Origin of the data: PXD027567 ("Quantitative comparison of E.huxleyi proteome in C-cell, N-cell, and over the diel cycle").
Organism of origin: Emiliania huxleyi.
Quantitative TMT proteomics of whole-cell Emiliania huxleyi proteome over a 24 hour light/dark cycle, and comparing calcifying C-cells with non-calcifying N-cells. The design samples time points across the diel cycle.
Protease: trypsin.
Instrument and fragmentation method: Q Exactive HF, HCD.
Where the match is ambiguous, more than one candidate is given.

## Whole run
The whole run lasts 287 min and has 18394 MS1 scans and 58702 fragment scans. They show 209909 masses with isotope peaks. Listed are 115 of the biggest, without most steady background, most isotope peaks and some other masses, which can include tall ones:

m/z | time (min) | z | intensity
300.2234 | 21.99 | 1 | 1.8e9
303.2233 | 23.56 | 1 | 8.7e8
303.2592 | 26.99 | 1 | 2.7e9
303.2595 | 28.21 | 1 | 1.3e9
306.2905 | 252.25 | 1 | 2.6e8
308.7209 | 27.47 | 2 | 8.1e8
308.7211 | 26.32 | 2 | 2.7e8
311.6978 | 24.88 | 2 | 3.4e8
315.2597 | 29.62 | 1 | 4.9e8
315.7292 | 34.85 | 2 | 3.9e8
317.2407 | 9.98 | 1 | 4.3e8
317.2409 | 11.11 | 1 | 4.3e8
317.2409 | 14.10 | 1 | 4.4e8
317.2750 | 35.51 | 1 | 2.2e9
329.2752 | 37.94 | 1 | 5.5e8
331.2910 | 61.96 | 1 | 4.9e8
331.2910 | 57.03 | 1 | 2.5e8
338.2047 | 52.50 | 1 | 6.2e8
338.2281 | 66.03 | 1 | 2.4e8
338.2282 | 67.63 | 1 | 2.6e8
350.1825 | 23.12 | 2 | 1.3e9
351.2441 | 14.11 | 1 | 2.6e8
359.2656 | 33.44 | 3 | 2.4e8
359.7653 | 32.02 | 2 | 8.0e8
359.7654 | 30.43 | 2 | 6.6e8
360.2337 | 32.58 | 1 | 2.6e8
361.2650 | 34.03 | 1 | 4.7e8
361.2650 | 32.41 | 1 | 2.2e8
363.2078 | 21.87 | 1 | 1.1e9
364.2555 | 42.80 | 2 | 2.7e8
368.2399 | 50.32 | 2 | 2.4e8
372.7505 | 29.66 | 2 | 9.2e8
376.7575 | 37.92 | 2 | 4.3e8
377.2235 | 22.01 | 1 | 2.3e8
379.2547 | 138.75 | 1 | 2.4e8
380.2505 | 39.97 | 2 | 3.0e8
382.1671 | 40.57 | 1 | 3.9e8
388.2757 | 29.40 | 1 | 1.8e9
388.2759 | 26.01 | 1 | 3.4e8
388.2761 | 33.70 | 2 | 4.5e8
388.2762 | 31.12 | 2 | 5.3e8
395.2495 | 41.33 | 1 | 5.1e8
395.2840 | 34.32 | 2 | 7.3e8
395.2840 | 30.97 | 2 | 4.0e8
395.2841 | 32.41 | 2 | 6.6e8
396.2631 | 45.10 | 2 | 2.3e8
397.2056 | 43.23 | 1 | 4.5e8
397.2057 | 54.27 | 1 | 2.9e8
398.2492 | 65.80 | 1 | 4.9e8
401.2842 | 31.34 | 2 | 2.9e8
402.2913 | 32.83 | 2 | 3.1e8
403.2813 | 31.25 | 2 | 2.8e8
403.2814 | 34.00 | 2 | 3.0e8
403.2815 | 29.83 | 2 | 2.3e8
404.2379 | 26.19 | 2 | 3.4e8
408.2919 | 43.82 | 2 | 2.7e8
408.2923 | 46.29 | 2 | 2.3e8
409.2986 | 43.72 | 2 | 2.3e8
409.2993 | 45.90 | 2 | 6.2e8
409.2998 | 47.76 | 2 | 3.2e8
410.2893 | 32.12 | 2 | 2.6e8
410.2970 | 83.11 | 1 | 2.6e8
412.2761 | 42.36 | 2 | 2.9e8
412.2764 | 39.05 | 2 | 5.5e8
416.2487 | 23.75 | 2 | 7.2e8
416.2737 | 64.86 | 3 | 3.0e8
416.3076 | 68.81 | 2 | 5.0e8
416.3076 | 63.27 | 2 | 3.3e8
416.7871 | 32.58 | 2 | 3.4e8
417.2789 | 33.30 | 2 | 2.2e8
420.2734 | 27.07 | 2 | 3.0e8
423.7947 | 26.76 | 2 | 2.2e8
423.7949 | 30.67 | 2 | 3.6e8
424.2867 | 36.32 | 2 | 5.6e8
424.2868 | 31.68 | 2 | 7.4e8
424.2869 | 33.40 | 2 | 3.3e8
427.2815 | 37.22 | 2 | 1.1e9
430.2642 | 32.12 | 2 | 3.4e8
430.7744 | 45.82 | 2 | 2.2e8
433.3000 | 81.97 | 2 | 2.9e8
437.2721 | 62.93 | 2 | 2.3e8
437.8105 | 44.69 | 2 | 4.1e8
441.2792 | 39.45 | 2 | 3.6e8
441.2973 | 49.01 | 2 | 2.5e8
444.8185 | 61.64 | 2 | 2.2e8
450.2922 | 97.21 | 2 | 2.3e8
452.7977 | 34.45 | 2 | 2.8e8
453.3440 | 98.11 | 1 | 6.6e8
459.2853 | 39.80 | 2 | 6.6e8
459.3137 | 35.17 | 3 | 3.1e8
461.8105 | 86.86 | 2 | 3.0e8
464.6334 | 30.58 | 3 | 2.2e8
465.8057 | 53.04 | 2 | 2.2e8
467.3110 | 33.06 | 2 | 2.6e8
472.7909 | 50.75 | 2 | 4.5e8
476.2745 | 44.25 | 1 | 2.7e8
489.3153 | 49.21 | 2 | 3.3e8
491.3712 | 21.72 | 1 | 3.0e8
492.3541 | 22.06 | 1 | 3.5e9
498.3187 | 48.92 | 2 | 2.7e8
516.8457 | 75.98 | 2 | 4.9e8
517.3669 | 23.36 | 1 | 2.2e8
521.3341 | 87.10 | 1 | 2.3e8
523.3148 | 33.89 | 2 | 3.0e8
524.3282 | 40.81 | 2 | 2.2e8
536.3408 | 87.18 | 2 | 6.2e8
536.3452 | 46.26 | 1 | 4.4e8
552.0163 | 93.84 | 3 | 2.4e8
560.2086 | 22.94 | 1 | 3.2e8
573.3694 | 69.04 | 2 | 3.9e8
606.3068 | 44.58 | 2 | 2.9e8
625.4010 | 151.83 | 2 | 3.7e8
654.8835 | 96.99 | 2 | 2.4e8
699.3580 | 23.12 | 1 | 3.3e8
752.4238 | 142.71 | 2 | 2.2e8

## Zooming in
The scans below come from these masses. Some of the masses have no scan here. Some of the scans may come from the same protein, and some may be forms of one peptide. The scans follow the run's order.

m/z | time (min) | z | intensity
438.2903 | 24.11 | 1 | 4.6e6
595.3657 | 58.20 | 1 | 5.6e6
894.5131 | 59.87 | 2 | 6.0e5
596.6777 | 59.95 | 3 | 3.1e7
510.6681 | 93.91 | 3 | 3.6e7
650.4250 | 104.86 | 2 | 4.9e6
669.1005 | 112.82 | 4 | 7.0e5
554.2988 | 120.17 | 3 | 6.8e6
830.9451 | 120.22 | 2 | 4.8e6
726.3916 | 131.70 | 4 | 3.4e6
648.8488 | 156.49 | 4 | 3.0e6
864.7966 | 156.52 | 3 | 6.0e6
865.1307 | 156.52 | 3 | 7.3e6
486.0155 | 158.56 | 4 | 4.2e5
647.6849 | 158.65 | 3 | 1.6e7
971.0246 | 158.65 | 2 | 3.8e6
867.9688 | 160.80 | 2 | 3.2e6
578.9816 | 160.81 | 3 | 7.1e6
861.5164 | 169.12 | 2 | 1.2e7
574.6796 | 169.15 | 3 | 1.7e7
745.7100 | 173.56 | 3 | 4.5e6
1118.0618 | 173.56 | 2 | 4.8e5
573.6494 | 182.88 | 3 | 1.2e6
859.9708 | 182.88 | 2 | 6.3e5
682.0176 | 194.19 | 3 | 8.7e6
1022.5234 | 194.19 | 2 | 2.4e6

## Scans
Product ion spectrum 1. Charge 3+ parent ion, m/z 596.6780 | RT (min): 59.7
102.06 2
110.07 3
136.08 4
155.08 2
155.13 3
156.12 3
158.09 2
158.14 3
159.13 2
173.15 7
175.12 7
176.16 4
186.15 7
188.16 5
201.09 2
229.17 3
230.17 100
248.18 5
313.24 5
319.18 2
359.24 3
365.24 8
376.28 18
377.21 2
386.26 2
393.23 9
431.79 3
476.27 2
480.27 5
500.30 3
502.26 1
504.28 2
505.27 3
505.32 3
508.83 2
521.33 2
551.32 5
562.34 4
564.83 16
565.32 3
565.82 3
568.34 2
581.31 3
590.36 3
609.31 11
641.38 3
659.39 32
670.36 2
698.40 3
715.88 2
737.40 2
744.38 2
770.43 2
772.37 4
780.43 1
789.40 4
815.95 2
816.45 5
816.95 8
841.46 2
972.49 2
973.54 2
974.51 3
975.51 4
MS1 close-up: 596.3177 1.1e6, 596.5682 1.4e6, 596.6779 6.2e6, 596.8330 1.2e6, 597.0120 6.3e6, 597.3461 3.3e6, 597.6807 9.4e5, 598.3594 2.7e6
Assigned peaks: 376.28 (y1), 505.32 (y2), 562.34 (y3), 659.39 (y4), 508.83 (y5 2+), 590.36 (y6 2+), 698.40 (y8 2+), 393.23 (b1), 480.27 (b2), 609.31 (b3), 772.37 (b4), 565.32 (b5 2+), 641.38 (y4-H2O), 365.24 (a1), 581.31 (a3), 744.38 (a4), 737.40 (internal SEYK(+229.16)), 102.06 (Imm-E), 136.08 (Imm-Y), 230.17 (whole tag), 565.82 (b5 2+ 13C)
Putative IDs:
  (+229.16)-YSEYK(+229.16)PGEK(+229.16) (0.99)
From: Geranylgeranyl diphosphate reductase, chloroplastic (EMIHUDRAFT_432259, R1C779)

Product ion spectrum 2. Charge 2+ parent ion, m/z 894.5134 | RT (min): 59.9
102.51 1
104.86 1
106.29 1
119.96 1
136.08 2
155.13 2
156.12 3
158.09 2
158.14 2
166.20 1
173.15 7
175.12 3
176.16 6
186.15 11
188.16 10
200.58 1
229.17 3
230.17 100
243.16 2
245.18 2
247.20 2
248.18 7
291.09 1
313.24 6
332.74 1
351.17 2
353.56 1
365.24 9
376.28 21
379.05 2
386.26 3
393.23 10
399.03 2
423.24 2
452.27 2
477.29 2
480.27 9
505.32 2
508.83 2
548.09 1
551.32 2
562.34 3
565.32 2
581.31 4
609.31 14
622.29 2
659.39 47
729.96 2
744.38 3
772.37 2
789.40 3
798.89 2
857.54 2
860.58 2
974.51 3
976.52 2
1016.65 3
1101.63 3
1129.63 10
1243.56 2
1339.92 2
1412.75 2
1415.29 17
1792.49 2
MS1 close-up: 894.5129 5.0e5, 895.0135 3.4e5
Same neutral mass as scan 1, in a different charge state and at about the same time. Shared peaks include that scan's b3, b4, b5 2+, y1, y2, y3, y4 and y5 2+.
Assigned peaks: 376.28 (y1), 505.32 (y2), 562.34 (y3), 659.39 (y4), 1016.65 (y5), 508.83 (y5 2+), 393.23 (b1), 480.27 (b2), 609.31 (b3), 772.37 (b4), 1129.63 (b5), 565.32 (b5 2+), 1412.75 (b8), 365.24 (a1), 452.27 (a2), 581.31 (a3), 744.38 (a4), 1101.63 (a5), 136.08 (Imm-Y), 230.17 (whole tag)
Putative IDs:
  (+229.16)-YSEYK(+229.16)PGEK(+229.16) (0.99)
From: Geranylgeranyl diphosphate reductase, chloroplastic (EMIHUDRAFT_432259, R1C779)

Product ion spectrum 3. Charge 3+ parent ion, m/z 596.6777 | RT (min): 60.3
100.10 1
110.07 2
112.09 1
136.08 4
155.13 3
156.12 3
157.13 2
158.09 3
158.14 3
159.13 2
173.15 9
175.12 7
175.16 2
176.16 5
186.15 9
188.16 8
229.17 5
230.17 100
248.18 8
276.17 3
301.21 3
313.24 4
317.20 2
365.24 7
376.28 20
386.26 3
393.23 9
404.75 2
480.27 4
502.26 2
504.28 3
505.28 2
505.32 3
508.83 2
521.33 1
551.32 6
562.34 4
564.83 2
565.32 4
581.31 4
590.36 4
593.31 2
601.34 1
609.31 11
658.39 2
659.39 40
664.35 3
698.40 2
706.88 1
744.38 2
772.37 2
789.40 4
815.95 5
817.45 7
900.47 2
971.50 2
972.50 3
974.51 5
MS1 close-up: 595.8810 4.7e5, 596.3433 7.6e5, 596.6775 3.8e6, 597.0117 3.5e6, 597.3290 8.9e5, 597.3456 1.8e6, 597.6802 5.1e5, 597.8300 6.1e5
Same precursor as scan 1. Shared peaks include scan 1's b5 2+, y1, y2, y3, y4, y5 2+, y6 2+ and y8 2+.
Assigned peaks: 376.28 (y1), 505.32 (y2), 562.34 (y3), 659.39 (y4), 508.83 (y5 2+), 590.36 (y6 2+), 698.40 (y8 2+), 393.23 (b1), 480.27 (b2), 609.31 (b3), 772.37 (b4), 565.32 (b5 2+), 706.88 (b8 2+), 365.24 (a1), 581.31 (a3), 744.38 (a4), 136.08 (Imm-Y), 230.17 (whole tag)
Putative IDs:
  (+229.16)-YSEYK(+229.16)PGEK(+229.16) (0.99)
From: Geranylgeranyl diphosphate reductase, chloroplastic (EMIHUDRAFT_432259, R1C779)

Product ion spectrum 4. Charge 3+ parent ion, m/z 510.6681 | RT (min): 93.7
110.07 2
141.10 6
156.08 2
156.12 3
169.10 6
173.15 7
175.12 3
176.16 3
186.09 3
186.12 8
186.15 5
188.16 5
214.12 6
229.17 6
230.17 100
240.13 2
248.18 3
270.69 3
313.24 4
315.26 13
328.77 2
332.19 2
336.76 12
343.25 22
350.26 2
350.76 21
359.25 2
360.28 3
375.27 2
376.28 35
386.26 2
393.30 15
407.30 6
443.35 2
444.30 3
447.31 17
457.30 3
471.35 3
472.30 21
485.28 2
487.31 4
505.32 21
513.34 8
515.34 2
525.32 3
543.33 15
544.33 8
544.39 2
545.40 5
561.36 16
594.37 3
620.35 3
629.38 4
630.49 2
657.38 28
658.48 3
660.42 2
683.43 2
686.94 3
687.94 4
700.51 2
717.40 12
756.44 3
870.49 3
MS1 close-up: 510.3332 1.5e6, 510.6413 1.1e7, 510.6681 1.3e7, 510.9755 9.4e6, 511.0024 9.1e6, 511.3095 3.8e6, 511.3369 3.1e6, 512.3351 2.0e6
Assigned peaks: 376.28 (y1), 505.32 (y2), 620.35 (y3), 717.40 (y4), 594.37 (y6 2+), 343.25 (b1), 700.51 (b2), 350.76 (b2 2+), 407.30 (b3 2+), 513.34 (b5 2+), 359.25 (y1-NH3), 487.31 (y2-H2O), 447.31 (b4-NH3 2+), 315.26 (a1), 683.43 (internal K(+229.16)IPD), 230.17 (whole tag)
Putative IDs:
  (+229.16)-IK(+229.16)IPDEK(+229.16) (0.99)
From: Geranylgeranyl diphosphate reductase, chloroplastic (EMIHUDRAFT_432259, R1C779)
Likely also present: (+229.16)-IEANVNVNAK(+229.16), charge 3, m/z 510.64; its peaks: 472.30 (b2), 543.33 (b3), 561.36 (y3), 657.38 (b4), 660.42 (y4), 756.44 (b5), 870.49 (b6)

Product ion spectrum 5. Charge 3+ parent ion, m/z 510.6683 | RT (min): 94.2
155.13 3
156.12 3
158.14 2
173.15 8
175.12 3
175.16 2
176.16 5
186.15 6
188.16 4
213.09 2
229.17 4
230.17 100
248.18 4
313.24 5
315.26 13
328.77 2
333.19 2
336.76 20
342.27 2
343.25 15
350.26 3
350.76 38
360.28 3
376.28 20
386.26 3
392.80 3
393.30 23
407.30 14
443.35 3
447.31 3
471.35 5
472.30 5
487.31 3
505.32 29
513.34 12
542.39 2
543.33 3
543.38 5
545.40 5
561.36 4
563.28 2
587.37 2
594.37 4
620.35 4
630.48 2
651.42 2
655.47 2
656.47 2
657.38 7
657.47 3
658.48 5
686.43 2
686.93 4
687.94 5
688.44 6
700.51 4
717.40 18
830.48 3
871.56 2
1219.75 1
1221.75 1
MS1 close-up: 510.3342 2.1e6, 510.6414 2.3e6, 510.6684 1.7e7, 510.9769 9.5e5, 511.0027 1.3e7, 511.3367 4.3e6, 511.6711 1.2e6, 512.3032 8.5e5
Same precursor as scan 4. The peaks in common include that scan's b2 2+, b3 2+, b5 2+, y1, y2, y3, y4 and y6 2+.
Assigned peaks: 376.28 (y1), 505.32 (y2), 620.35 (y3), 717.40 (y4), 830.48 (y5), 594.37 (y6 2+), 343.25 (b1), 700.51 (b2), 350.76 (b2 2+), 407.30 (b3 2+), 513.34 (b5 2+), 487.31 (y2-H2O), 447.31 (b4-NH3 2+), 315.26 (a1), 230.17 (whole tag)
Putative IDs:
  (+229.16)-IK(+229.16)IPDEK(+229.16) (0.99)
From: Geranylgeranyl diphosphate reductase, chloroplastic (EMIHUDRAFT_432259, R1C779)

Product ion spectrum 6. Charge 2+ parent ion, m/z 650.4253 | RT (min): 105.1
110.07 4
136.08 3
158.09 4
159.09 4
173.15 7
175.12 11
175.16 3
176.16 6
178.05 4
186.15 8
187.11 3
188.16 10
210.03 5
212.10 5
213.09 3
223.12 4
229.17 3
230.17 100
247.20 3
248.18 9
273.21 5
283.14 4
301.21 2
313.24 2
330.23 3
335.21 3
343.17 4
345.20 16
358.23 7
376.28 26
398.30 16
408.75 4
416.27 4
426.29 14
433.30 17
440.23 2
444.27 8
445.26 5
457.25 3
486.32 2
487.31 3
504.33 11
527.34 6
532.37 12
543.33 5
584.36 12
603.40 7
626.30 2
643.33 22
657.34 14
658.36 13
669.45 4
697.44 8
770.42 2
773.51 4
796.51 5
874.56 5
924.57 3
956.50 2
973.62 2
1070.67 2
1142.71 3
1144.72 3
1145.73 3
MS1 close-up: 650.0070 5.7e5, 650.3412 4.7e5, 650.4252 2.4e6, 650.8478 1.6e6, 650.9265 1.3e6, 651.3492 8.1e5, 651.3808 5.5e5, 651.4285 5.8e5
Assigned peaks: 376.28 (y1), 504.33 (y2), 603.40 (y3), 773.51 (y5), 874.56 (y6), 973.62 (y7), 426.29 (b2), 527.34 (b3), 584.36 (b4), 697.44 (b5), 796.51 (b6), 924.57 (b7), 486.32 (y2-H2O), 398.30 (a2), 669.45 (a5), 230.17 (whole tag)
Putative IDs:
  (+229.16)-PVTGLVQK(+229.16) (0.99)
From: Geranylgeranyl diphosphate reductase, chloroplastic (EMIHUDRAFT_432259, R1C779)

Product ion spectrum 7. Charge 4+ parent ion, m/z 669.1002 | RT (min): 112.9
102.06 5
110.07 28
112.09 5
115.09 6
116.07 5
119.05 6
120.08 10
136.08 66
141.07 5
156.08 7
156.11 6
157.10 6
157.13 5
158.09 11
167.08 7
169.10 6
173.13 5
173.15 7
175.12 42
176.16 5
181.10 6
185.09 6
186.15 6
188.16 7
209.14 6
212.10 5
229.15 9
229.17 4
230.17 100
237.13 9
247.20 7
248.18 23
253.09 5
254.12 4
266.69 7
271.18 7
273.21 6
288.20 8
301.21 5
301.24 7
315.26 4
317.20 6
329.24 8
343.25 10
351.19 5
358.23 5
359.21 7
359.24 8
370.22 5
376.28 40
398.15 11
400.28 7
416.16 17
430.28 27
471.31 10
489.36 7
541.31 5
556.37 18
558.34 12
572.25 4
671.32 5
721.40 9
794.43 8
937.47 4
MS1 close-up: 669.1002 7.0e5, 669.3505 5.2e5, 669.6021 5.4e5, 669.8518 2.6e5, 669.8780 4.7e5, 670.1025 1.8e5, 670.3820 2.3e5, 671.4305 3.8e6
Assigned peaks: 175.12 (y1), 288.20 (y2), 359.24 (y3), 430.28 (y4), 558.34 (y5), 721.40 (y6), 937.47 (y8), 794.43 (y14 2+), 416.16 (b3), 572.25 (b5), 671.32 (b6), 158.09 (y1-NH3), 271.18 (y2-NH3), 541.31 (y5-NH3), 398.15 (b3-H2O), 370.22 (internal VNR), 102.06 (Imm-E), 110.07 (Imm-H), 112.09 (Imm-R-NH3), 136.08 (Imm-Y)
Putative IDs:
  YDHVGVGTGTVVNRPAISEYQAAIR (0.90)
From: Geranylgeranyl diphosphate reductase, chloroplastic (EMIHUDRAFT_432259, R1C779)

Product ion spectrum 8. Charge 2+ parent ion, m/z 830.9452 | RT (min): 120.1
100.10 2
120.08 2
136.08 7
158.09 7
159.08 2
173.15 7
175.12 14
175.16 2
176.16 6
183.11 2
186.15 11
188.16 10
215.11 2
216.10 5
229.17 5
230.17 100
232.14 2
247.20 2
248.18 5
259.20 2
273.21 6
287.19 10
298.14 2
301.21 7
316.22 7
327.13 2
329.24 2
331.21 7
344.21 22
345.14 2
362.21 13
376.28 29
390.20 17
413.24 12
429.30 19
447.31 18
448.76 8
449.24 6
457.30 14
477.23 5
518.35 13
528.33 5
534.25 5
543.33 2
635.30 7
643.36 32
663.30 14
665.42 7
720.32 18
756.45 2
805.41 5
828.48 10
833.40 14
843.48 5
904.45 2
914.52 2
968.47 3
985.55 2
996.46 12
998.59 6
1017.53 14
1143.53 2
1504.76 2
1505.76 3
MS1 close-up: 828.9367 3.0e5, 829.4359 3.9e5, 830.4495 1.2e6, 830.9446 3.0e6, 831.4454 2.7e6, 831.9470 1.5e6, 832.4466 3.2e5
Assigned peaks: 376.28 (y1), 447.31 (y2), 518.35 (y3), 665.42 (y4), 828.48 (y5), 998.59 (y7), 390.20 (b1), 477.23 (b2), 534.25 (b3), 663.30 (b4), 720.32 (b5), 833.40 (b6), 996.46 (b7), 1143.53 (b8), 429.30 (y2-H2O), 362.21 (a1), 449.24 (a2), 635.30 (a4), 805.41 (a6), 968.47 (a7), 120.08 (Imm-F), 136.08 (Imm-Y), 230.17 (whole tag)
Putative IDs:
  (+229.16)-C(+57.02)SGEGIYFAAK(+229.16) (0.99)
From: Geranylgeranyl diphosphate reductase, chloroplastic (EMIHUDRAFT_432259, R1C779)

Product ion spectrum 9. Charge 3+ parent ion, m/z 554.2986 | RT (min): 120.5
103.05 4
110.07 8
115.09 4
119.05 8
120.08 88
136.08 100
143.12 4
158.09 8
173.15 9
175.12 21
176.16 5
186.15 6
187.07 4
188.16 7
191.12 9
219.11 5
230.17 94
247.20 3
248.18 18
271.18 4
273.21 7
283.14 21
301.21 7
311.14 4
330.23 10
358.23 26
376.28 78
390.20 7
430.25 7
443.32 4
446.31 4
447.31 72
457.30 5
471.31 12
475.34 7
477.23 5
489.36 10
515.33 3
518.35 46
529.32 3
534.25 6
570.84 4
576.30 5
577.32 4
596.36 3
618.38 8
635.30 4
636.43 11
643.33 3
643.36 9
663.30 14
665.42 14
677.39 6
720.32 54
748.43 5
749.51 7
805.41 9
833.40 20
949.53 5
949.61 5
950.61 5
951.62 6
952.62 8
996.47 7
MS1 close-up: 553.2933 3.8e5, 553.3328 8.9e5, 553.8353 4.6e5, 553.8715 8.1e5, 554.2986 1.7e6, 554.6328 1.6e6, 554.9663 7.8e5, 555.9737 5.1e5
Same neutral mass as scan 8, at another charge and at about the same time. Shared peaks include scan 8's b4, b5, b6, b7, y1, y2, y3 and y4.
Assigned peaks: 376.28 (y1), 447.31 (y2), 518.35 (y3), 665.42 (y4), 390.20 (b1), 477.23 (b2), 534.25 (b3), 663.30 (b4), 720.32 (b5), 833.40 (b6), 996.47 (b7), 635.30 (a4), 805.41 (a6), 187.07 (internal GE), 191.12 (internal FA-CO), 219.11 (internal FA), 283.14 (internal YF-CO), 311.14 (internal YF), 120.08 (Imm-F), 136.08 (Imm-Y), 230.17 (whole tag)
Putative IDs:
  (+229.16)-C(+57.02)SGEGIYFAAK(+229.16) (0.99)
From: Geranylgeranyl diphosphate reductase, chloroplastic (EMIHUDRAFT_432259, R1C779)

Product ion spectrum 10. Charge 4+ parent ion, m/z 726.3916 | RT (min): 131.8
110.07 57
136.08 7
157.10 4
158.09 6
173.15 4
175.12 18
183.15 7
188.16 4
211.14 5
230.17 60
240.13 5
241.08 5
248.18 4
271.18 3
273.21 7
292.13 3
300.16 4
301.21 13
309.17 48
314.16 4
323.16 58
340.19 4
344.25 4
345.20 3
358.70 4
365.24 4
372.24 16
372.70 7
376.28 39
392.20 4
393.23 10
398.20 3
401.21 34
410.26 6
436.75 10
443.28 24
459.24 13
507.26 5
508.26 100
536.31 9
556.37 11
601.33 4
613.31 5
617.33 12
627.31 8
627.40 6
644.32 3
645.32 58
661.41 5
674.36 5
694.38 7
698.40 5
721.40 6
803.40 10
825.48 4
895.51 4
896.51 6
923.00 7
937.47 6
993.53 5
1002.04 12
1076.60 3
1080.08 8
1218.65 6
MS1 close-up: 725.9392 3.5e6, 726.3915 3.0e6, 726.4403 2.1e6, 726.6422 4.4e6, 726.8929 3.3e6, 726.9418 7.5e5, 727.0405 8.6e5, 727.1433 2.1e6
Relative to scan 7, the neutral mass is about 229.17 Da heavier. The peaks in common include scan 7's y1, y6 and y8. Shifted by that mass: scan 7's b3 to 645.32.
Assigned peaks: 175.12 (y1), 721.40 (y6), 937.47 (y8), 1218.65 (y11), 923.00 (y17 2+), 1002.04 (y19 2+), 1080.08 (y21 2+), 393.23 (b1), 508.26 (b2), 645.32 (b3), 323.16 (b3 2+), 372.70 (b4 2+), 401.21 (b5 2+), 158.09 (y1-NH3), 271.18 (y2-NH3), 993.53 (y19-NH3 2+), 627.31 (b3-H2O), 314.16 (b3-H2O 2+), 392.20 (b5-H2O 2+), 365.24 (a1), 617.33 (a3), 157.10 (internal VG), 292.13 (internal YQ), 110.07 (Imm-H), 136.08 (Imm-Y), 230.17 (whole tag)
Putative IDs:
  (+229.16)-YDHVGVGTGTVVNRPAISEYQAAIR (0.90)
From: Geranylgeranyl diphosphate reductase, chloroplastic (EMIHUDRAFT_432259, R1C779)

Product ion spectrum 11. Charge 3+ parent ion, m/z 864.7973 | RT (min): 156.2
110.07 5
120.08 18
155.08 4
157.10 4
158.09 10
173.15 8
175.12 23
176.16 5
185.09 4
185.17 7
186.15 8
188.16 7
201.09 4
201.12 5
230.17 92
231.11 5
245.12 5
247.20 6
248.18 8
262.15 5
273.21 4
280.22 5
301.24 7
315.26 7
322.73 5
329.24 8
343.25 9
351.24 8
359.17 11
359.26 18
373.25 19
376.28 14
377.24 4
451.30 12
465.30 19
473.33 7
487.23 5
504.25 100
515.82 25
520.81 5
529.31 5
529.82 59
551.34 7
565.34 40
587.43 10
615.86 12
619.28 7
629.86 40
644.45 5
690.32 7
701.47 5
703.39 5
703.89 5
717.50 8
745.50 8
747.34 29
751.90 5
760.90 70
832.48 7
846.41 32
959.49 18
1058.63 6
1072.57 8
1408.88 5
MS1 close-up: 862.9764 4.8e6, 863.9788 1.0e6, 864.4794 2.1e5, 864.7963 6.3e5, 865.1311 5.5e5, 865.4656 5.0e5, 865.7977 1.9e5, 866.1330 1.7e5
Assigned peaks: 175.12 (y1), 262.15 (y2), 504.25 (y5), 619.28 (y6), 690.32 (y7), 747.34 (y8), 846.41 (y9), 959.49 (y10), 1072.57 (y11), 587.43 (b1), 644.45 (b2), 322.73 (b2 2+), 745.50 (b3), 373.25 (b3 2+), 465.30 (b5 2+), 1058.63 (b6), 529.82 (b6 2+), 565.34 (b7 2+), 629.86 (b8 2+), 703.39 (b9 2+), 760.90 (b10 2+), 158.09 (y1-NH3), 245.12 (y2-NH3), 359.17 (y3-NH3), 487.23 (y5-NH3), 520.81 (b6-H2O 2+), 751.90 (b10-H2O 2+), 717.50 (a3), 157.10 (internal VG), 185.09 (internal PS), 201.09 (internal EA), 120.08 (Imm-F), 230.17 (whole tag), 703.89 (b9 2+ 13C)
Putative IDs:
  (+229.16)-K(+229.16)GTPSEAEFDIIVGADGANSR (0.99)
From: Geranylgeranyl diphosphate reductase, chloroplastic (EMIHUDRAFT_432259, R1C779)

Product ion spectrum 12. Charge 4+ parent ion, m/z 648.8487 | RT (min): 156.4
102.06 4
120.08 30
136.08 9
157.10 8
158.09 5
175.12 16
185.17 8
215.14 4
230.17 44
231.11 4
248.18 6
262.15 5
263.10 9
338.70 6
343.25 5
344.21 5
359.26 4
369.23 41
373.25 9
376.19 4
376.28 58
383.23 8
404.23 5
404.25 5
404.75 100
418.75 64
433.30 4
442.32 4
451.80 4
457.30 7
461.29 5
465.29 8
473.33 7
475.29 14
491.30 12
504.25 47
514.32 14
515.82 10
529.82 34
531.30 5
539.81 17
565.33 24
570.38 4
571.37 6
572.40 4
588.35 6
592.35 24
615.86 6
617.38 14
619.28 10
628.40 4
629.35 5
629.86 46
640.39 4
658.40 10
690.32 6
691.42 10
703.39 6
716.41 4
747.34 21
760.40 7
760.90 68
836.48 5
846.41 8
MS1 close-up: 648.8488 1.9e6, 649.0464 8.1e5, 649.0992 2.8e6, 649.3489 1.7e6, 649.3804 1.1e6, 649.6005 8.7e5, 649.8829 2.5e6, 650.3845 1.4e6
Same neutral mass as scan 11, in a different charge state and at about the same time. Shared peaks include scan 11's b10 2+, y1, y2, y5, y6, y7, y8 and y9.
Assigned peaks: 175.12 (y1), 262.15 (y2), 376.19 (y3), 504.25 (y5), 619.28 (y6), 690.32 (y7), 747.34 (y8), 846.41 (y9), 373.25 (b3 2+), 465.29 (b5 2+), 529.82 (b6 2+), 565.33 (b7 2+), 629.86 (b8 2+), 703.39 (b9 2+), 760.90 (b10 2+), 158.09 (y1-NH3), 102.06 (Imm-E), 120.08 (Imm-F), 230.17 (whole tag)
Putative IDs:
  (+229.16)-K(+229.16)GTPSEAEFDIIVGADGANSR (0.99)
From: Geranylgeranyl diphosphate reductase, chloroplastic (EMIHUDRAFT_432259, R1C779)

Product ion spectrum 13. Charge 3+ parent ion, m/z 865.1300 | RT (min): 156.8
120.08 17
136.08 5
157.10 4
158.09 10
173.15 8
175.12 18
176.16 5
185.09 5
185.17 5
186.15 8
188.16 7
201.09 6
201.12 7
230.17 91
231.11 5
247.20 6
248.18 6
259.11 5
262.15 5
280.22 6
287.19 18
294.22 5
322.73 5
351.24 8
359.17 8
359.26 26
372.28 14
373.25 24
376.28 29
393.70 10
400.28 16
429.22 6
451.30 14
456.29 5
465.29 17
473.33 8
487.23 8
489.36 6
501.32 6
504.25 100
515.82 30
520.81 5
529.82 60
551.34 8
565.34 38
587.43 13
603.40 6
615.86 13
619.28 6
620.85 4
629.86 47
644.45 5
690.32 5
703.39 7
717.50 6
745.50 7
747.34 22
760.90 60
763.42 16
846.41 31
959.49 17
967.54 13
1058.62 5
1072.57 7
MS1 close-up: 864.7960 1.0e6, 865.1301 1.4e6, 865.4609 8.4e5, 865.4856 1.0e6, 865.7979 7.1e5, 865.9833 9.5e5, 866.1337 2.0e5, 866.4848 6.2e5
Assigned peaks: 175.12 (y1), 262.15 (y2), 504.25 (y5), 619.28 (y6), 690.32 (y7), 747.34 (y8), 846.41 (y9), 959.49 (y10), 1072.57 (y11), 587.43 (b1), 294.22 (b1 2+), 644.45 (b2), 322.73 (b2 2+), 745.50 (b3), 373.25 (b3 2+), 465.29 (b5 2+), 1058.62 (b6), 529.82 (b6 2+), 565.34 (b7 2+), 629.86 (b8 2+), 703.39 (b9 2+), 760.90 (b10 2+), 158.09 (y1-NH3), 359.17 (y3-NH3), 429.22 (y4-H2O), 487.23 (y5-NH3), 456.29 (b5-H2O 2+), 520.81 (b6-H2O 2+), 620.85 (b8-H2O 2+), 717.50 (a3), 157.10 (internal VG), 185.09 (internal PS), 201.09 (internal EA), 120.08 (Imm-F), 230.17 (whole tag)
Putative IDs:
  (+229.16)-K(+229.16)GTPSEAEFDIIVGADGANSR via the M+1 peak (0.99)
From: Geranylgeranyl diphosphate reductase, chloroplastic (EMIHUDRAFT_432259, R1C779)

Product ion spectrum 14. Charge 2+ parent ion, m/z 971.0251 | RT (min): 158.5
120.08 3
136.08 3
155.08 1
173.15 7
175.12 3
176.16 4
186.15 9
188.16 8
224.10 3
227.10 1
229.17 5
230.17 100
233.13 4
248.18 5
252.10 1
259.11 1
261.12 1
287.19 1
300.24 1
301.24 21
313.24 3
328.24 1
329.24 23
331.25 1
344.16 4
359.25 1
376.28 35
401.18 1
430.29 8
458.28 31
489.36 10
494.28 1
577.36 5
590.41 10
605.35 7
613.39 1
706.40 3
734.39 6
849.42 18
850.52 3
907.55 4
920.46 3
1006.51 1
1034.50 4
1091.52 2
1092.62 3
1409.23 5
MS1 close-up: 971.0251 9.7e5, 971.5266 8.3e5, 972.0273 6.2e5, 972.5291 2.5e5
Assigned peaks: 376.28 (y1), 489.36 (y2), 590.41 (y3), 850.52 (y5), 907.55 (y6), 1092.62 (y8), 329.24 (b1), 458.28 (b2), 605.35 (b3), 734.39 (b4), 849.42 (b5), 920.46 (b6), 1034.50 (b7), 1091.52 (b8), 359.25 (y1-NH3), 301.24 (a1), 430.29 (a2), 577.36 (a3), 706.40 (a4), 1006.51 (a7), 155.08 (internal GP), 233.13 (internal PY-CO), 261.12 (internal PY), 120.08 (Imm-F), 136.08 (Imm-Y), 230.17 (whole tag)
Putative IDs:
  (+229.16)-VEFEDANGPYTIK(+229.16) (0.99)
From: Geranylgeranyl diphosphate reductase, chloroplastic (EMIHUDRAFT_432259, R1C779)

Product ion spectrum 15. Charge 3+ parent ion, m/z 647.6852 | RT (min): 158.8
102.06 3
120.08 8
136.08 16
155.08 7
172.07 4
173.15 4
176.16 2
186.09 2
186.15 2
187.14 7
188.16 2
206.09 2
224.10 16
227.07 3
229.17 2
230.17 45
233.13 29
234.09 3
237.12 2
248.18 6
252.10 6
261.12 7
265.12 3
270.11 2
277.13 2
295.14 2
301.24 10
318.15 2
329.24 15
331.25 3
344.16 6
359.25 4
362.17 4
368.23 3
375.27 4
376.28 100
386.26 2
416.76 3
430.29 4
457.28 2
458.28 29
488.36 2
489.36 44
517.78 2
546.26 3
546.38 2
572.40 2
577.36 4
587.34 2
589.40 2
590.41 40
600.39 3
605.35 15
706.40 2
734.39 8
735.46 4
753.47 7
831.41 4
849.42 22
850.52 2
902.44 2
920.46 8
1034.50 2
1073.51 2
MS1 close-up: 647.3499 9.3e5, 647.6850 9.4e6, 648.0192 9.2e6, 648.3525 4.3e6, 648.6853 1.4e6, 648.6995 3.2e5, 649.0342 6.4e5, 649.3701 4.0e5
Same neutral mass as scan 14, at another charge and at about the same time. Shared peaks include scan 14's b4, b5, b6, b7, y1, y2, y3 and y5.
Assigned peaks: 376.28 (y1), 489.36 (y2), 590.41 (y3), 753.47 (y4), 850.52 (y5), 329.24 (b1), 458.28 (b2), 605.35 (b3), 734.39 (b4), 849.42 (b5), 920.46 (b6), 1034.50 (b7), 359.25 (y1-NH3), 572.40 (y3-H2O), 735.46 (y4-H2O), 368.23 (y4-H2O 2+), 416.76 (y5-H2O 2+), 587.34 (b3-H2O), 831.41 (b5-H2O), 902.44 (b6-H2O), 1073.51 (b8-H2O), 301.24 (a1), 430.29 (a2), 577.36 (a3), 706.40 (a4), 155.08 (internal GP), 172.07 (internal NG), 186.09 (internal AN), 233.13 (internal PY-CO), 237.12 (internal YT-CO), 261.12 (internal PY), 265.12 (internal YT), 318.15 (internal GPY), 344.16 (internal PYT-H2O), 362.17 (internal PYT), 102.06 (Imm-E), 120.08 (Imm-F), 136.08 (Imm-Y), 230.17 (whole tag)
Putative IDs:
  (+229.16)-VEFEDANGPYTIK(+229.16) (0.99)
From: Geranylgeranyl diphosphate reductase, chloroplastic (EMIHUDRAFT_432259, R1C779)

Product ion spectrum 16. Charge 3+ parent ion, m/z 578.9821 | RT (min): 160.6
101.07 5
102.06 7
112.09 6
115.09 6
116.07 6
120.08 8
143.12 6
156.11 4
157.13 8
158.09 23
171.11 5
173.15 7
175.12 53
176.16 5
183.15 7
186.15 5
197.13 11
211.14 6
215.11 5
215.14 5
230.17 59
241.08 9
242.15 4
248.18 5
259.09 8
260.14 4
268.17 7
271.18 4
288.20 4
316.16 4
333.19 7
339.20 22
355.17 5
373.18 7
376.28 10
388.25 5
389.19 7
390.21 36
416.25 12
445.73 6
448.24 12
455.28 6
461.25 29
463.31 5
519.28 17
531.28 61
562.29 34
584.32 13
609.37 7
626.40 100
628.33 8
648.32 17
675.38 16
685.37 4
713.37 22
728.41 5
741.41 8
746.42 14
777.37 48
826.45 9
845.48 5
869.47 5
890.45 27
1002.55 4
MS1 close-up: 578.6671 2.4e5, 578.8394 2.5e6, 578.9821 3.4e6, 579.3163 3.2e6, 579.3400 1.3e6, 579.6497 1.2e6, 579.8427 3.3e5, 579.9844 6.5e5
Assigned peaks: 175.12 (y1), 333.19 (y3), 390.21 (y4), 461.25 (y5), 562.29 (y6), 675.38 (y7), 746.42 (y8), 845.48 (y9), 448.24 (b2), 519.28 (b3), 648.32 (b4), 777.37 (b5), 890.45 (b6), 158.09 (y1-NH3), 316.16 (y3-NH3), 373.18 (y4-NH3), 728.41 (y8-H2O), 455.28 (b3-CH4SO), 584.32 (b4-CH4SO), 713.37 (b5-CH4SO), 826.45 (b6-CH4SO), 102.06 (Imm-E), 112.09 (Imm-R-NH3), 230.17 (whole tag)
Putative IDs:
  (+229.16)-M(+15.99)AAEEIVALTAGGTR (0.99)
From: Geranylgeranyl diphosphate reductase, chloroplastic (EMIHUDRAFT_432259, R1C779)
Likely also present: (+229.16)-WDPLQIR, charge 2, m/z 578.84; its peaks: 288.20 (y2), 531.28 (b2), 626.40 (y5), 628.33 (b3), 741.41 (b4), 869.47 (b5)

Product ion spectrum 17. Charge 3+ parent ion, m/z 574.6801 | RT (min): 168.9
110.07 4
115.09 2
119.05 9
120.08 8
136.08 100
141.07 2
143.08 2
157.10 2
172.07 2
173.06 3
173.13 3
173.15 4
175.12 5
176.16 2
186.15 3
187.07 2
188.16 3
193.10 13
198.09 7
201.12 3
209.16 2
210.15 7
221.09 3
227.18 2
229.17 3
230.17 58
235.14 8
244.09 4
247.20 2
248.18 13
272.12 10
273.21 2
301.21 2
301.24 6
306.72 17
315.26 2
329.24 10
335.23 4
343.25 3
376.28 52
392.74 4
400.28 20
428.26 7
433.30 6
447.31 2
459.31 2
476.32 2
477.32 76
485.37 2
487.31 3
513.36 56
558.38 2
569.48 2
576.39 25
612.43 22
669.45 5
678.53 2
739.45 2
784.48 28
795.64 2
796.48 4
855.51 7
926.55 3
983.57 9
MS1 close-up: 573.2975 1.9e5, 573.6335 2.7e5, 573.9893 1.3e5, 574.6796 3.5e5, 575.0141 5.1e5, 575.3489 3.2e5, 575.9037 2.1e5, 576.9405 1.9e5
Assigned peaks: 376.28 (y1), 477.32 (y2), 576.39 (y3), 739.45 (y4), 796.48 (y5), 329.24 (b1), 400.28 (b2), 513.36 (b3), 612.43 (b4), 669.45 (b5), 784.48 (b6), 855.51 (b7), 926.55 (b8), 983.57 (b9), 459.31 (y2-H2O), 558.38 (y3-H2O), 301.24 (a1), 485.37 (a3), 115.09 (internal AA-CO), 143.08 (internal AA), 157.10 (internal VG), 173.06 (internal GD), 173.13 (internal VT-CO), 187.07 (internal DA), 193.10 (internal GY-CO), 201.12 (internal VT), 221.09 (internal GY), 244.09 (internal GDA), 272.12 (internal VGD), 136.08 (Imm-Y), 230.17 (whole tag)
Putative IDs:
  (+229.16)-VALVGDAAGYVTK(+229.16) (0.99)
From: Geranylgeranyl diphosphate reductase, chloroplastic (EMIHUDRAFT_432259, R1C779)

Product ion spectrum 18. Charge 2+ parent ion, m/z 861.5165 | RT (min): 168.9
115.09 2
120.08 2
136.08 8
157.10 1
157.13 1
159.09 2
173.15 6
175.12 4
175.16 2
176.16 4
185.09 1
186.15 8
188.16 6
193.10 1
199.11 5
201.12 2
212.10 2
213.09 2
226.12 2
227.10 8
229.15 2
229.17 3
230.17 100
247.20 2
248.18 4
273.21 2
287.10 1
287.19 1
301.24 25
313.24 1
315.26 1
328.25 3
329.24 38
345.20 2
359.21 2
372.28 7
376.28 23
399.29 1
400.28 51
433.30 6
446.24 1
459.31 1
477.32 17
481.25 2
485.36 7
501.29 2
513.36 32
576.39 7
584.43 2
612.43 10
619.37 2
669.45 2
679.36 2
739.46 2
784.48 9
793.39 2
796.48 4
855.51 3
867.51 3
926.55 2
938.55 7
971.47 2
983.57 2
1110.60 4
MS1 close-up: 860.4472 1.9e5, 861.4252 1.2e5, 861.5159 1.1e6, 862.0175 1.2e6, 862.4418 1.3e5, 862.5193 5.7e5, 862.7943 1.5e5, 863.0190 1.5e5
The same neutral mass as scan 17, at another charge and at about the same time. Recurring here: scan 17's b7, b8, b9, y1, y2, y3, y4 and y5.
Assigned peaks: 376.28 (y1), 477.32 (y2), 576.39 (y3), 739.46 (y4), 796.48 (y5), 867.51 (y6), 938.55 (y7), 1110.60 (y9), 329.24 (b1), 400.28 (b2), 513.36 (b3), 612.43 (b4), 669.45 (b5), 784.48 (b6), 855.51 (b7), 926.55 (b8), 983.57 (b9), 459.31 (y2-H2O), 301.24 (a1), 372.28 (a2), 485.36 (a3), 584.43 (a4), 157.10 (internal VG), 201.12 (internal VT), 136.08 (Imm-Y), 230.17 (whole tag)
Putative IDs:
  (+229.16)-VALVGDAAGYVTK(+229.16) (0.99)
From: Geranylgeranyl diphosphate reductase, chloroplastic (EMIHUDRAFT_432259, R1C779)

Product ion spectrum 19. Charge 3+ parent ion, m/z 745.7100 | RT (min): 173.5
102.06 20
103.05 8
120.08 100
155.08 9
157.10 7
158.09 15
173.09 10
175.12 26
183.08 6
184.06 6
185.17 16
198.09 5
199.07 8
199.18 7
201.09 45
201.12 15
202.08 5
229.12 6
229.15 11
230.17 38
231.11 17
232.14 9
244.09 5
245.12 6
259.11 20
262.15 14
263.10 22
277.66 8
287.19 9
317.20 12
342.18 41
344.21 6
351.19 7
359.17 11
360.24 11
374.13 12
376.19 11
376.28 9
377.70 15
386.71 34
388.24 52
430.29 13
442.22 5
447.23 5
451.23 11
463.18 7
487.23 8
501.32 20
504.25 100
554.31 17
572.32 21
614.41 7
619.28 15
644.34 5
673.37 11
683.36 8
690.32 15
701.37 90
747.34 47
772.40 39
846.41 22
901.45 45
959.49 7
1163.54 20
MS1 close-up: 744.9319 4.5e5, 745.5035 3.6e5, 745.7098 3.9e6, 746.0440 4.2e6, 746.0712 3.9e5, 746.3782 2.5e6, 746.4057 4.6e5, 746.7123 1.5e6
Compared with scan 12, this peptide measures about 357.26 Da lighter. Shared peaks include scan 12's y1, y2, y3, y5, y6, y7, y8 and y9.
Assigned peaks: 175.12 (y1), 262.15 (y2), 376.19 (y3), 447.23 (y4), 504.25 (y5), 619.28 (y6), 690.32 (y7), 747.34 (y8), 846.41 (y9), 959.49 (y10), 287.19 (b1), 388.24 (b2), 572.32 (b4), 701.37 (b5), 772.40 (b6), 901.45 (b7), 1163.54 (b9), 158.09 (y1-NH3), 245.12 (y2-NH3), 359.17 (y3-NH3), 487.23 (y5-NH3), 554.31 (b4-H2O), 683.36 (b5-H2O), 360.24 (a2), 673.37 (a5), 157.10 (internal VG), 173.09 (internal EA-CO), 183.08 (internal EA-H2O), 201.09 (internal EA), 201.12 (internal DI-CO), 202.08 (internal NS), 229.12 (internal DI), 244.09 (internal GAD), 263.10 (internal FD), 463.18 (internal AEFD), 102.06 (Imm-E), 120.08 (Imm-F), 230.17 (whole tag)
Putative IDs:
  (+229.16)-GTPSEAEFDIIVGADGANSR (0.99)
From: Geranylgeranyl diphosphate reductase, chloroplastic (EMIHUDRAFT_432259, R1C779)

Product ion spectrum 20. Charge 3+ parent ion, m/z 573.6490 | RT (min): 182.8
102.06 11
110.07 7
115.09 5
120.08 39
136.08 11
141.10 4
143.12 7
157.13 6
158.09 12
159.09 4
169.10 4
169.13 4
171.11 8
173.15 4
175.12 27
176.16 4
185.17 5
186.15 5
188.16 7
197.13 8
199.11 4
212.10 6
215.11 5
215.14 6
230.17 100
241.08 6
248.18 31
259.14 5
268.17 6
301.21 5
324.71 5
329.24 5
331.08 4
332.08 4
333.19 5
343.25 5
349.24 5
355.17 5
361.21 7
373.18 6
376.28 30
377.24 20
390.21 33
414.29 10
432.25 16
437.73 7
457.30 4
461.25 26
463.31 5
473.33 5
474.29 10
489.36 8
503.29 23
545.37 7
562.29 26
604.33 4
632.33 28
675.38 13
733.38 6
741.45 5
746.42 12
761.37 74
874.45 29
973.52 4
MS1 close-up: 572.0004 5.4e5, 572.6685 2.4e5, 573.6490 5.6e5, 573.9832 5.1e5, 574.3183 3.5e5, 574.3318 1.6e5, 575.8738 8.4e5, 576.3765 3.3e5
Relative to scan 16, this peptide measures about 16.00 Da lighter. Recurring here: that scan's y1, y3, y4, y5, y6, y7 and y8. Moved by the same mass: scan 16's b2 to 432.25, b3 to 503.29, b4 to 632.33, b5 to 761.37, b6 to 874.45.
Assigned peaks: 175.12 (y1), 333.19 (y3), 390.21 (y4), 461.25 (y5), 562.29 (y6), 675.38 (y7), 746.42 (y8), 361.21 (b1), 432.25 (b2), 503.29 (b3), 632.33 (b4), 761.37 (b5), 874.45 (b6), 973.52 (b7), 158.09 (y1-NH3), 259.14 (y2-NH3), 373.18 (y4-NH3), 604.33 (a4), 733.38 (a5), 143.12 (internal VA-CO), 171.11 (internal VA), 197.13 (internal LT-H2O), 215.14 (internal LT), 102.06 (Imm-E), 230.17 (whole tag)
Putative IDs:
  (+229.16)-MAAEEIVALTAGGTR (0.99)
From: Geranylgeranyl diphosphate reductase, chloroplastic (EMIHUDRAFT_432259, R1C779)

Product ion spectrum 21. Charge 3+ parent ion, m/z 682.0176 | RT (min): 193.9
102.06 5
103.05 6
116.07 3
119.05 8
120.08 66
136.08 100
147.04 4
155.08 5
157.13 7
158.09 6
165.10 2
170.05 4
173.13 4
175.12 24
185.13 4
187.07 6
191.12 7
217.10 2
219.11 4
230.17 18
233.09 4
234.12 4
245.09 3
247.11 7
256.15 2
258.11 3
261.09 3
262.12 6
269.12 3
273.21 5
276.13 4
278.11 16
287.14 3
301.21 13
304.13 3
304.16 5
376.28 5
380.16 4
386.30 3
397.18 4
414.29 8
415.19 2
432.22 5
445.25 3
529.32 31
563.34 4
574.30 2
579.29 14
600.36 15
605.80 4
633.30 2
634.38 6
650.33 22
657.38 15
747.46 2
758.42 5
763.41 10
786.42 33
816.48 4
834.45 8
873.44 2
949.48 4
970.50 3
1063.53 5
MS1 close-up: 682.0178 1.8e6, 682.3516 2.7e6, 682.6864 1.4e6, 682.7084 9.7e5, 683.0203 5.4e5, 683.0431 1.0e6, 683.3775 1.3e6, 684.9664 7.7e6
Assigned peaks: 175.12 (y1), 304.16 (y2), 432.22 (y3), 579.29 (y4), 650.33 (y5), 763.41 (y6), 834.45 (y7), 301.21 (b1), 414.29 (b2), 529.32 (b3), 600.36 (b4), 657.38 (b5), 786.42 (b6), 949.48 (b7), 1063.53 (b8), 158.09 (y1-NH3), 287.14 (y2-NH3), 415.19 (y3-NH3), 633.30 (y5-NH3), 273.21 (a1), 386.30 (a2), 758.42 (a6), 157.13 (internal AI-CO), 185.13 (internal AI), 187.07 (internal DA), 191.12 (internal FA-CO), 219.11 (internal FA), 234.12 (internal NF-CO), 258.11 (internal QE), 262.12 (internal NF), 276.13 (internal FQ), 278.11 (internal YN), 102.06 (Imm-E), 120.08 (Imm-F), 136.08 (Imm-Y), 230.17 (whole tag)
Putative IDs:
  (+229.16)-AIDAGEYNFAIAFQER (0.99)
From: Geranylgeranyl diphosphate reductase, chloroplastic (EMIHUDRAFT_432259, R1C779)

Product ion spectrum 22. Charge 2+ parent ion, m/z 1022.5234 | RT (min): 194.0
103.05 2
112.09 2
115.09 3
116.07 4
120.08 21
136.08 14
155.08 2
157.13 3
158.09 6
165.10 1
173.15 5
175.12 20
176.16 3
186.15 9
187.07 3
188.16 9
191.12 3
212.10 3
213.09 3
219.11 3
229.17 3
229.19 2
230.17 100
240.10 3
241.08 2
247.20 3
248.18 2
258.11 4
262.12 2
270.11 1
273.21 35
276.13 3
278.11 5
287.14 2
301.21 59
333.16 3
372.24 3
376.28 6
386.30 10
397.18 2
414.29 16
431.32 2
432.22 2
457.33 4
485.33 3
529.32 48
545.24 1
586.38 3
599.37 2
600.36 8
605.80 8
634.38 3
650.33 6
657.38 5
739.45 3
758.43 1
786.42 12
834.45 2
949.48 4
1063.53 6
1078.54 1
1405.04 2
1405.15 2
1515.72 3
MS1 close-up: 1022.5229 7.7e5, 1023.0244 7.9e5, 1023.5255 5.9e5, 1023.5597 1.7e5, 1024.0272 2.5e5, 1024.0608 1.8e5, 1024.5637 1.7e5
Same neutral mass as scan 21, at another charge and at about the same time. The peaks in common include that scan's b5, b6, b7, b8, y1, y3, y5 and y7.
Assigned peaks: 175.12 (y1), 432.22 (y3), 650.33 (y5), 834.45 (y7), 1515.72 (y13), 301.21 (b1), 414.29 (b2), 529.32 (b3), 600.36 (b4), 657.38 (b5), 786.42 (b6), 949.48 (b7), 1063.53 (b8), 158.09 (y1-NH3), 287.14 (y2-NH3), 1078.54 (y9-NH3), 273.21 (a1), 386.30 (a2), 758.43 (a6), 187.07 (internal DA), 191.12 (internal FA-CO), 219.11 (internal FA), 240.10 (internal QE-H2O), 258.11 (internal QE), 262.12 (internal NF), 276.13 (internal FQ), 278.11 (internal YN), 333.16 (internal NFA), 112.09 (Imm-R-NH3), 120.08 (Imm-F), 136.08 (Imm-Y), 230.17 (whole tag)
Putative IDs:
  (+229.16)-AIDAGEYNFAIAFQER (0.99)
From: Geranylgeranyl diphosphate reductase, chloroplastic (EMIHUDRAFT_432259, R1C779)

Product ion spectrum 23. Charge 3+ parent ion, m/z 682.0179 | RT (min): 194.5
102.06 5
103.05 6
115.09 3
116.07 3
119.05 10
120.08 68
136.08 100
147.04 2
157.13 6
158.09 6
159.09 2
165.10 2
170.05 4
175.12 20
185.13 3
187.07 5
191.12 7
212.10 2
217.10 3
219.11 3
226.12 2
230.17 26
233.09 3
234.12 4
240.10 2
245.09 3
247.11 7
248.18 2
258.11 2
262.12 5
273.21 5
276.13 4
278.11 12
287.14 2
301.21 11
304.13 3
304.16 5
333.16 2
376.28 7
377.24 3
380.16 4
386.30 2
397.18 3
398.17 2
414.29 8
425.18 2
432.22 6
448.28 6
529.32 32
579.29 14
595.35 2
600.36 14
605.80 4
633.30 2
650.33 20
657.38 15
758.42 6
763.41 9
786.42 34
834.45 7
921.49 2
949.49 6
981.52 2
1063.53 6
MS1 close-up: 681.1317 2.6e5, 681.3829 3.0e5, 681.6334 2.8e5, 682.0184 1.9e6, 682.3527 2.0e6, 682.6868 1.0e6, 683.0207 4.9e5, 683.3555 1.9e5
The same neutral mass as scan 22, in a different charge state. Shared peaks include scan 22's b5, b6, b7, b8, y1, y3, y5 and y7.
Assigned peaks: 175.12 (y1), 304.16 (y2), 432.22 (y3), 579.29 (y4), 650.33 (y5), 763.41 (y6), 834.45 (y7), 981.52 (y8), 301.21 (b1), 414.29 (b2), 529.32 (b3), 600.36 (b4), 657.38 (b5), 786.42 (b6), 949.49 (b7), 1063.53 (b8), 158.09 (y1-NH3), 287.14 (y2-NH3), 633.30 (y5-NH3), 273.21 (a1), 386.30 (a2), 758.42 (a6), 921.49 (a7), 157.13 (internal AI-CO), 185.13 (internal AI), 187.07 (internal DA), 191.12 (internal FA-CO), 219.11 (internal FA), 234.12 (internal NF-CO), 240.10 (internal QE-H2O), 258.11 (internal QE), 262.12 (internal NF), 276.13 (internal FQ), 278.11 (internal YN), 333.16 (internal NFA), 425.18 (internal YNF), 102.06 (Imm-E), 120.08 (Imm-F), 136.08 (Imm-Y), 230.17 (whole tag)
Putative IDs:
  (+229.16)-AIDAGEYNFAIAFQER (0.99)
From: Geranylgeranyl diphosphate reductase, chloroplastic (EMIHUDRAFT_432259, R1C779)

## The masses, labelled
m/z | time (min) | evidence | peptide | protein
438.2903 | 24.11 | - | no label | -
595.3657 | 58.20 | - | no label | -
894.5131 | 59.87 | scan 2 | (+229.16)-YSEYK(+229.16)PGEK(+229.16) | Geranylgeranyl diphosphate reductase, chloroplastic (R1C779)
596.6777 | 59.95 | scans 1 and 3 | (+229.16)-YSEYK(+229.16)PGEK(+229.16) | Geranylgeranyl diphosphate reductase, chloroplastic (R1C779)
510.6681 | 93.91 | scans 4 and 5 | (+229.16)-IK(+229.16)IPDEK(+229.16) | Geranylgeranyl diphosphate reductase, chloroplastic (R1C779)
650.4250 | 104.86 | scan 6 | (+229.16)-PVTGLVQK(+229.16) | Geranylgeranyl diphosphate reductase, chloroplastic (R1C779)
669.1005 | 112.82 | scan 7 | YDHVGVGTGTVVNRPAISEYQAAIR | Geranylgeranyl diphosphate reductase, chloroplastic (R1C779)
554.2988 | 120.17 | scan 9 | (+229.16)-C(+57.02)SGEGIYFAAK(+229.16) | Geranylgeranyl diphosphate reductase, chloroplastic (R1C779)
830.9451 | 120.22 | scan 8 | (+229.16)-C(+57.02)SGEGIYFAAK(+229.16) | Geranylgeranyl diphosphate reductase, chloroplastic (R1C779)
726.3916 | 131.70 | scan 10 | (+229.16)-YDHVGVGTGTVVNRPAISEYQAAIR | Geranylgeranyl diphosphate reductase, chloroplastic (R1C779)
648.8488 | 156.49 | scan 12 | (+229.16)-K(+229.16)GTPSEAEFDIIVGADGANSR | Geranylgeranyl diphosphate reductase, chloroplastic (R1C779)
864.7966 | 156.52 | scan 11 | (+229.16)-K(+229.16)GTPSEAEFDIIVGADGANSR | Geranylgeranyl diphosphate reductase, chloroplastic (R1C779)
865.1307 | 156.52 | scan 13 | (+229.16)-K(+229.16)GTPSEAEFDIIVGADGANSR via the M+1 peak | Geranylgeranyl diphosphate reductase, chloroplastic (R1C779)
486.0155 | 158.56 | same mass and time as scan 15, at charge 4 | (+229.16)-VEFEDANGPYTIK(+229.16) | Geranylgeranyl diphosphate reductase, chloroplastic (R1C779)
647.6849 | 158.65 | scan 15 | (+229.16)-VEFEDANGPYTIK(+229.16) | Geranylgeranyl diphosphate reductase, chloroplastic (R1C779)
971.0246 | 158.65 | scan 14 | (+229.16)-VEFEDANGPYTIK(+229.16) | Geranylgeranyl diphosphate reductase, chloroplastic (R1C779)
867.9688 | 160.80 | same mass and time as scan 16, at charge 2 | (+229.16)-M(+15.99)AAEEIVALTAGGTR | Geranylgeranyl diphosphate reductase, chloroplastic (R1C779)
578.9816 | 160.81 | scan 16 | (+229.16)-M(+15.99)AAEEIVALTAGGTR | Geranylgeranyl diphosphate reductase, chloroplastic (R1C779)
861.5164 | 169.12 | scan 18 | (+229.16)-VALVGDAAGYVTK(+229.16) | Geranylgeranyl diphosphate reductase, chloroplastic (R1C779)
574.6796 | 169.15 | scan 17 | (+229.16)-VALVGDAAGYVTK(+229.16) | Geranylgeranyl diphosphate reductase, chloroplastic (R1C779)
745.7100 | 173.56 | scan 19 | (+229.16)-GTPSEAEFDIIVGADGANSR | Geranylgeranyl diphosphate reductase, chloroplastic (R1C779)
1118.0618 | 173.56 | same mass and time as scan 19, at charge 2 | (+229.16)-GTPSEAEFDIIVGADGANSR | Geranylgeranyl diphosphate reductase, chloroplastic (R1C779)
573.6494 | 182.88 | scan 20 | (+229.16)-MAAEEIVALTAGGTR | Geranylgeranyl diphosphate reductase, chloroplastic (R1C779)
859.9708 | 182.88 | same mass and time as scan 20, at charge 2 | (+229.16)-MAAEEIVALTAGGTR | Geranylgeranyl diphosphate reductase, chloroplastic (R1C779)
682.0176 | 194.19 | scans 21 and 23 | (+229.16)-AIDAGEYNFAIAFQER | Geranylgeranyl diphosphate reductase, chloroplastic (R1C779)
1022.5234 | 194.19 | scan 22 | (+229.16)-AIDAGEYNFAIAFQER | Geranylgeranyl diphosphate reductase, chloroplastic (R1C779)

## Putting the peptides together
- Scans 1, 2, 3, 4, 5, 6, 7, 8, 9, 10, 11, 12, 13, 14, 15, 16, 17, 18, 19, 20, 21, 22 and 23: 11 peptides of Geranylgeranyl diphosphate reductase, chloroplastic (EMIHUDRAFT_432259, R1C779). These scans cover residues 145-195, 199-221, 249-273, 307-330 and 334-348 of its 455 residues.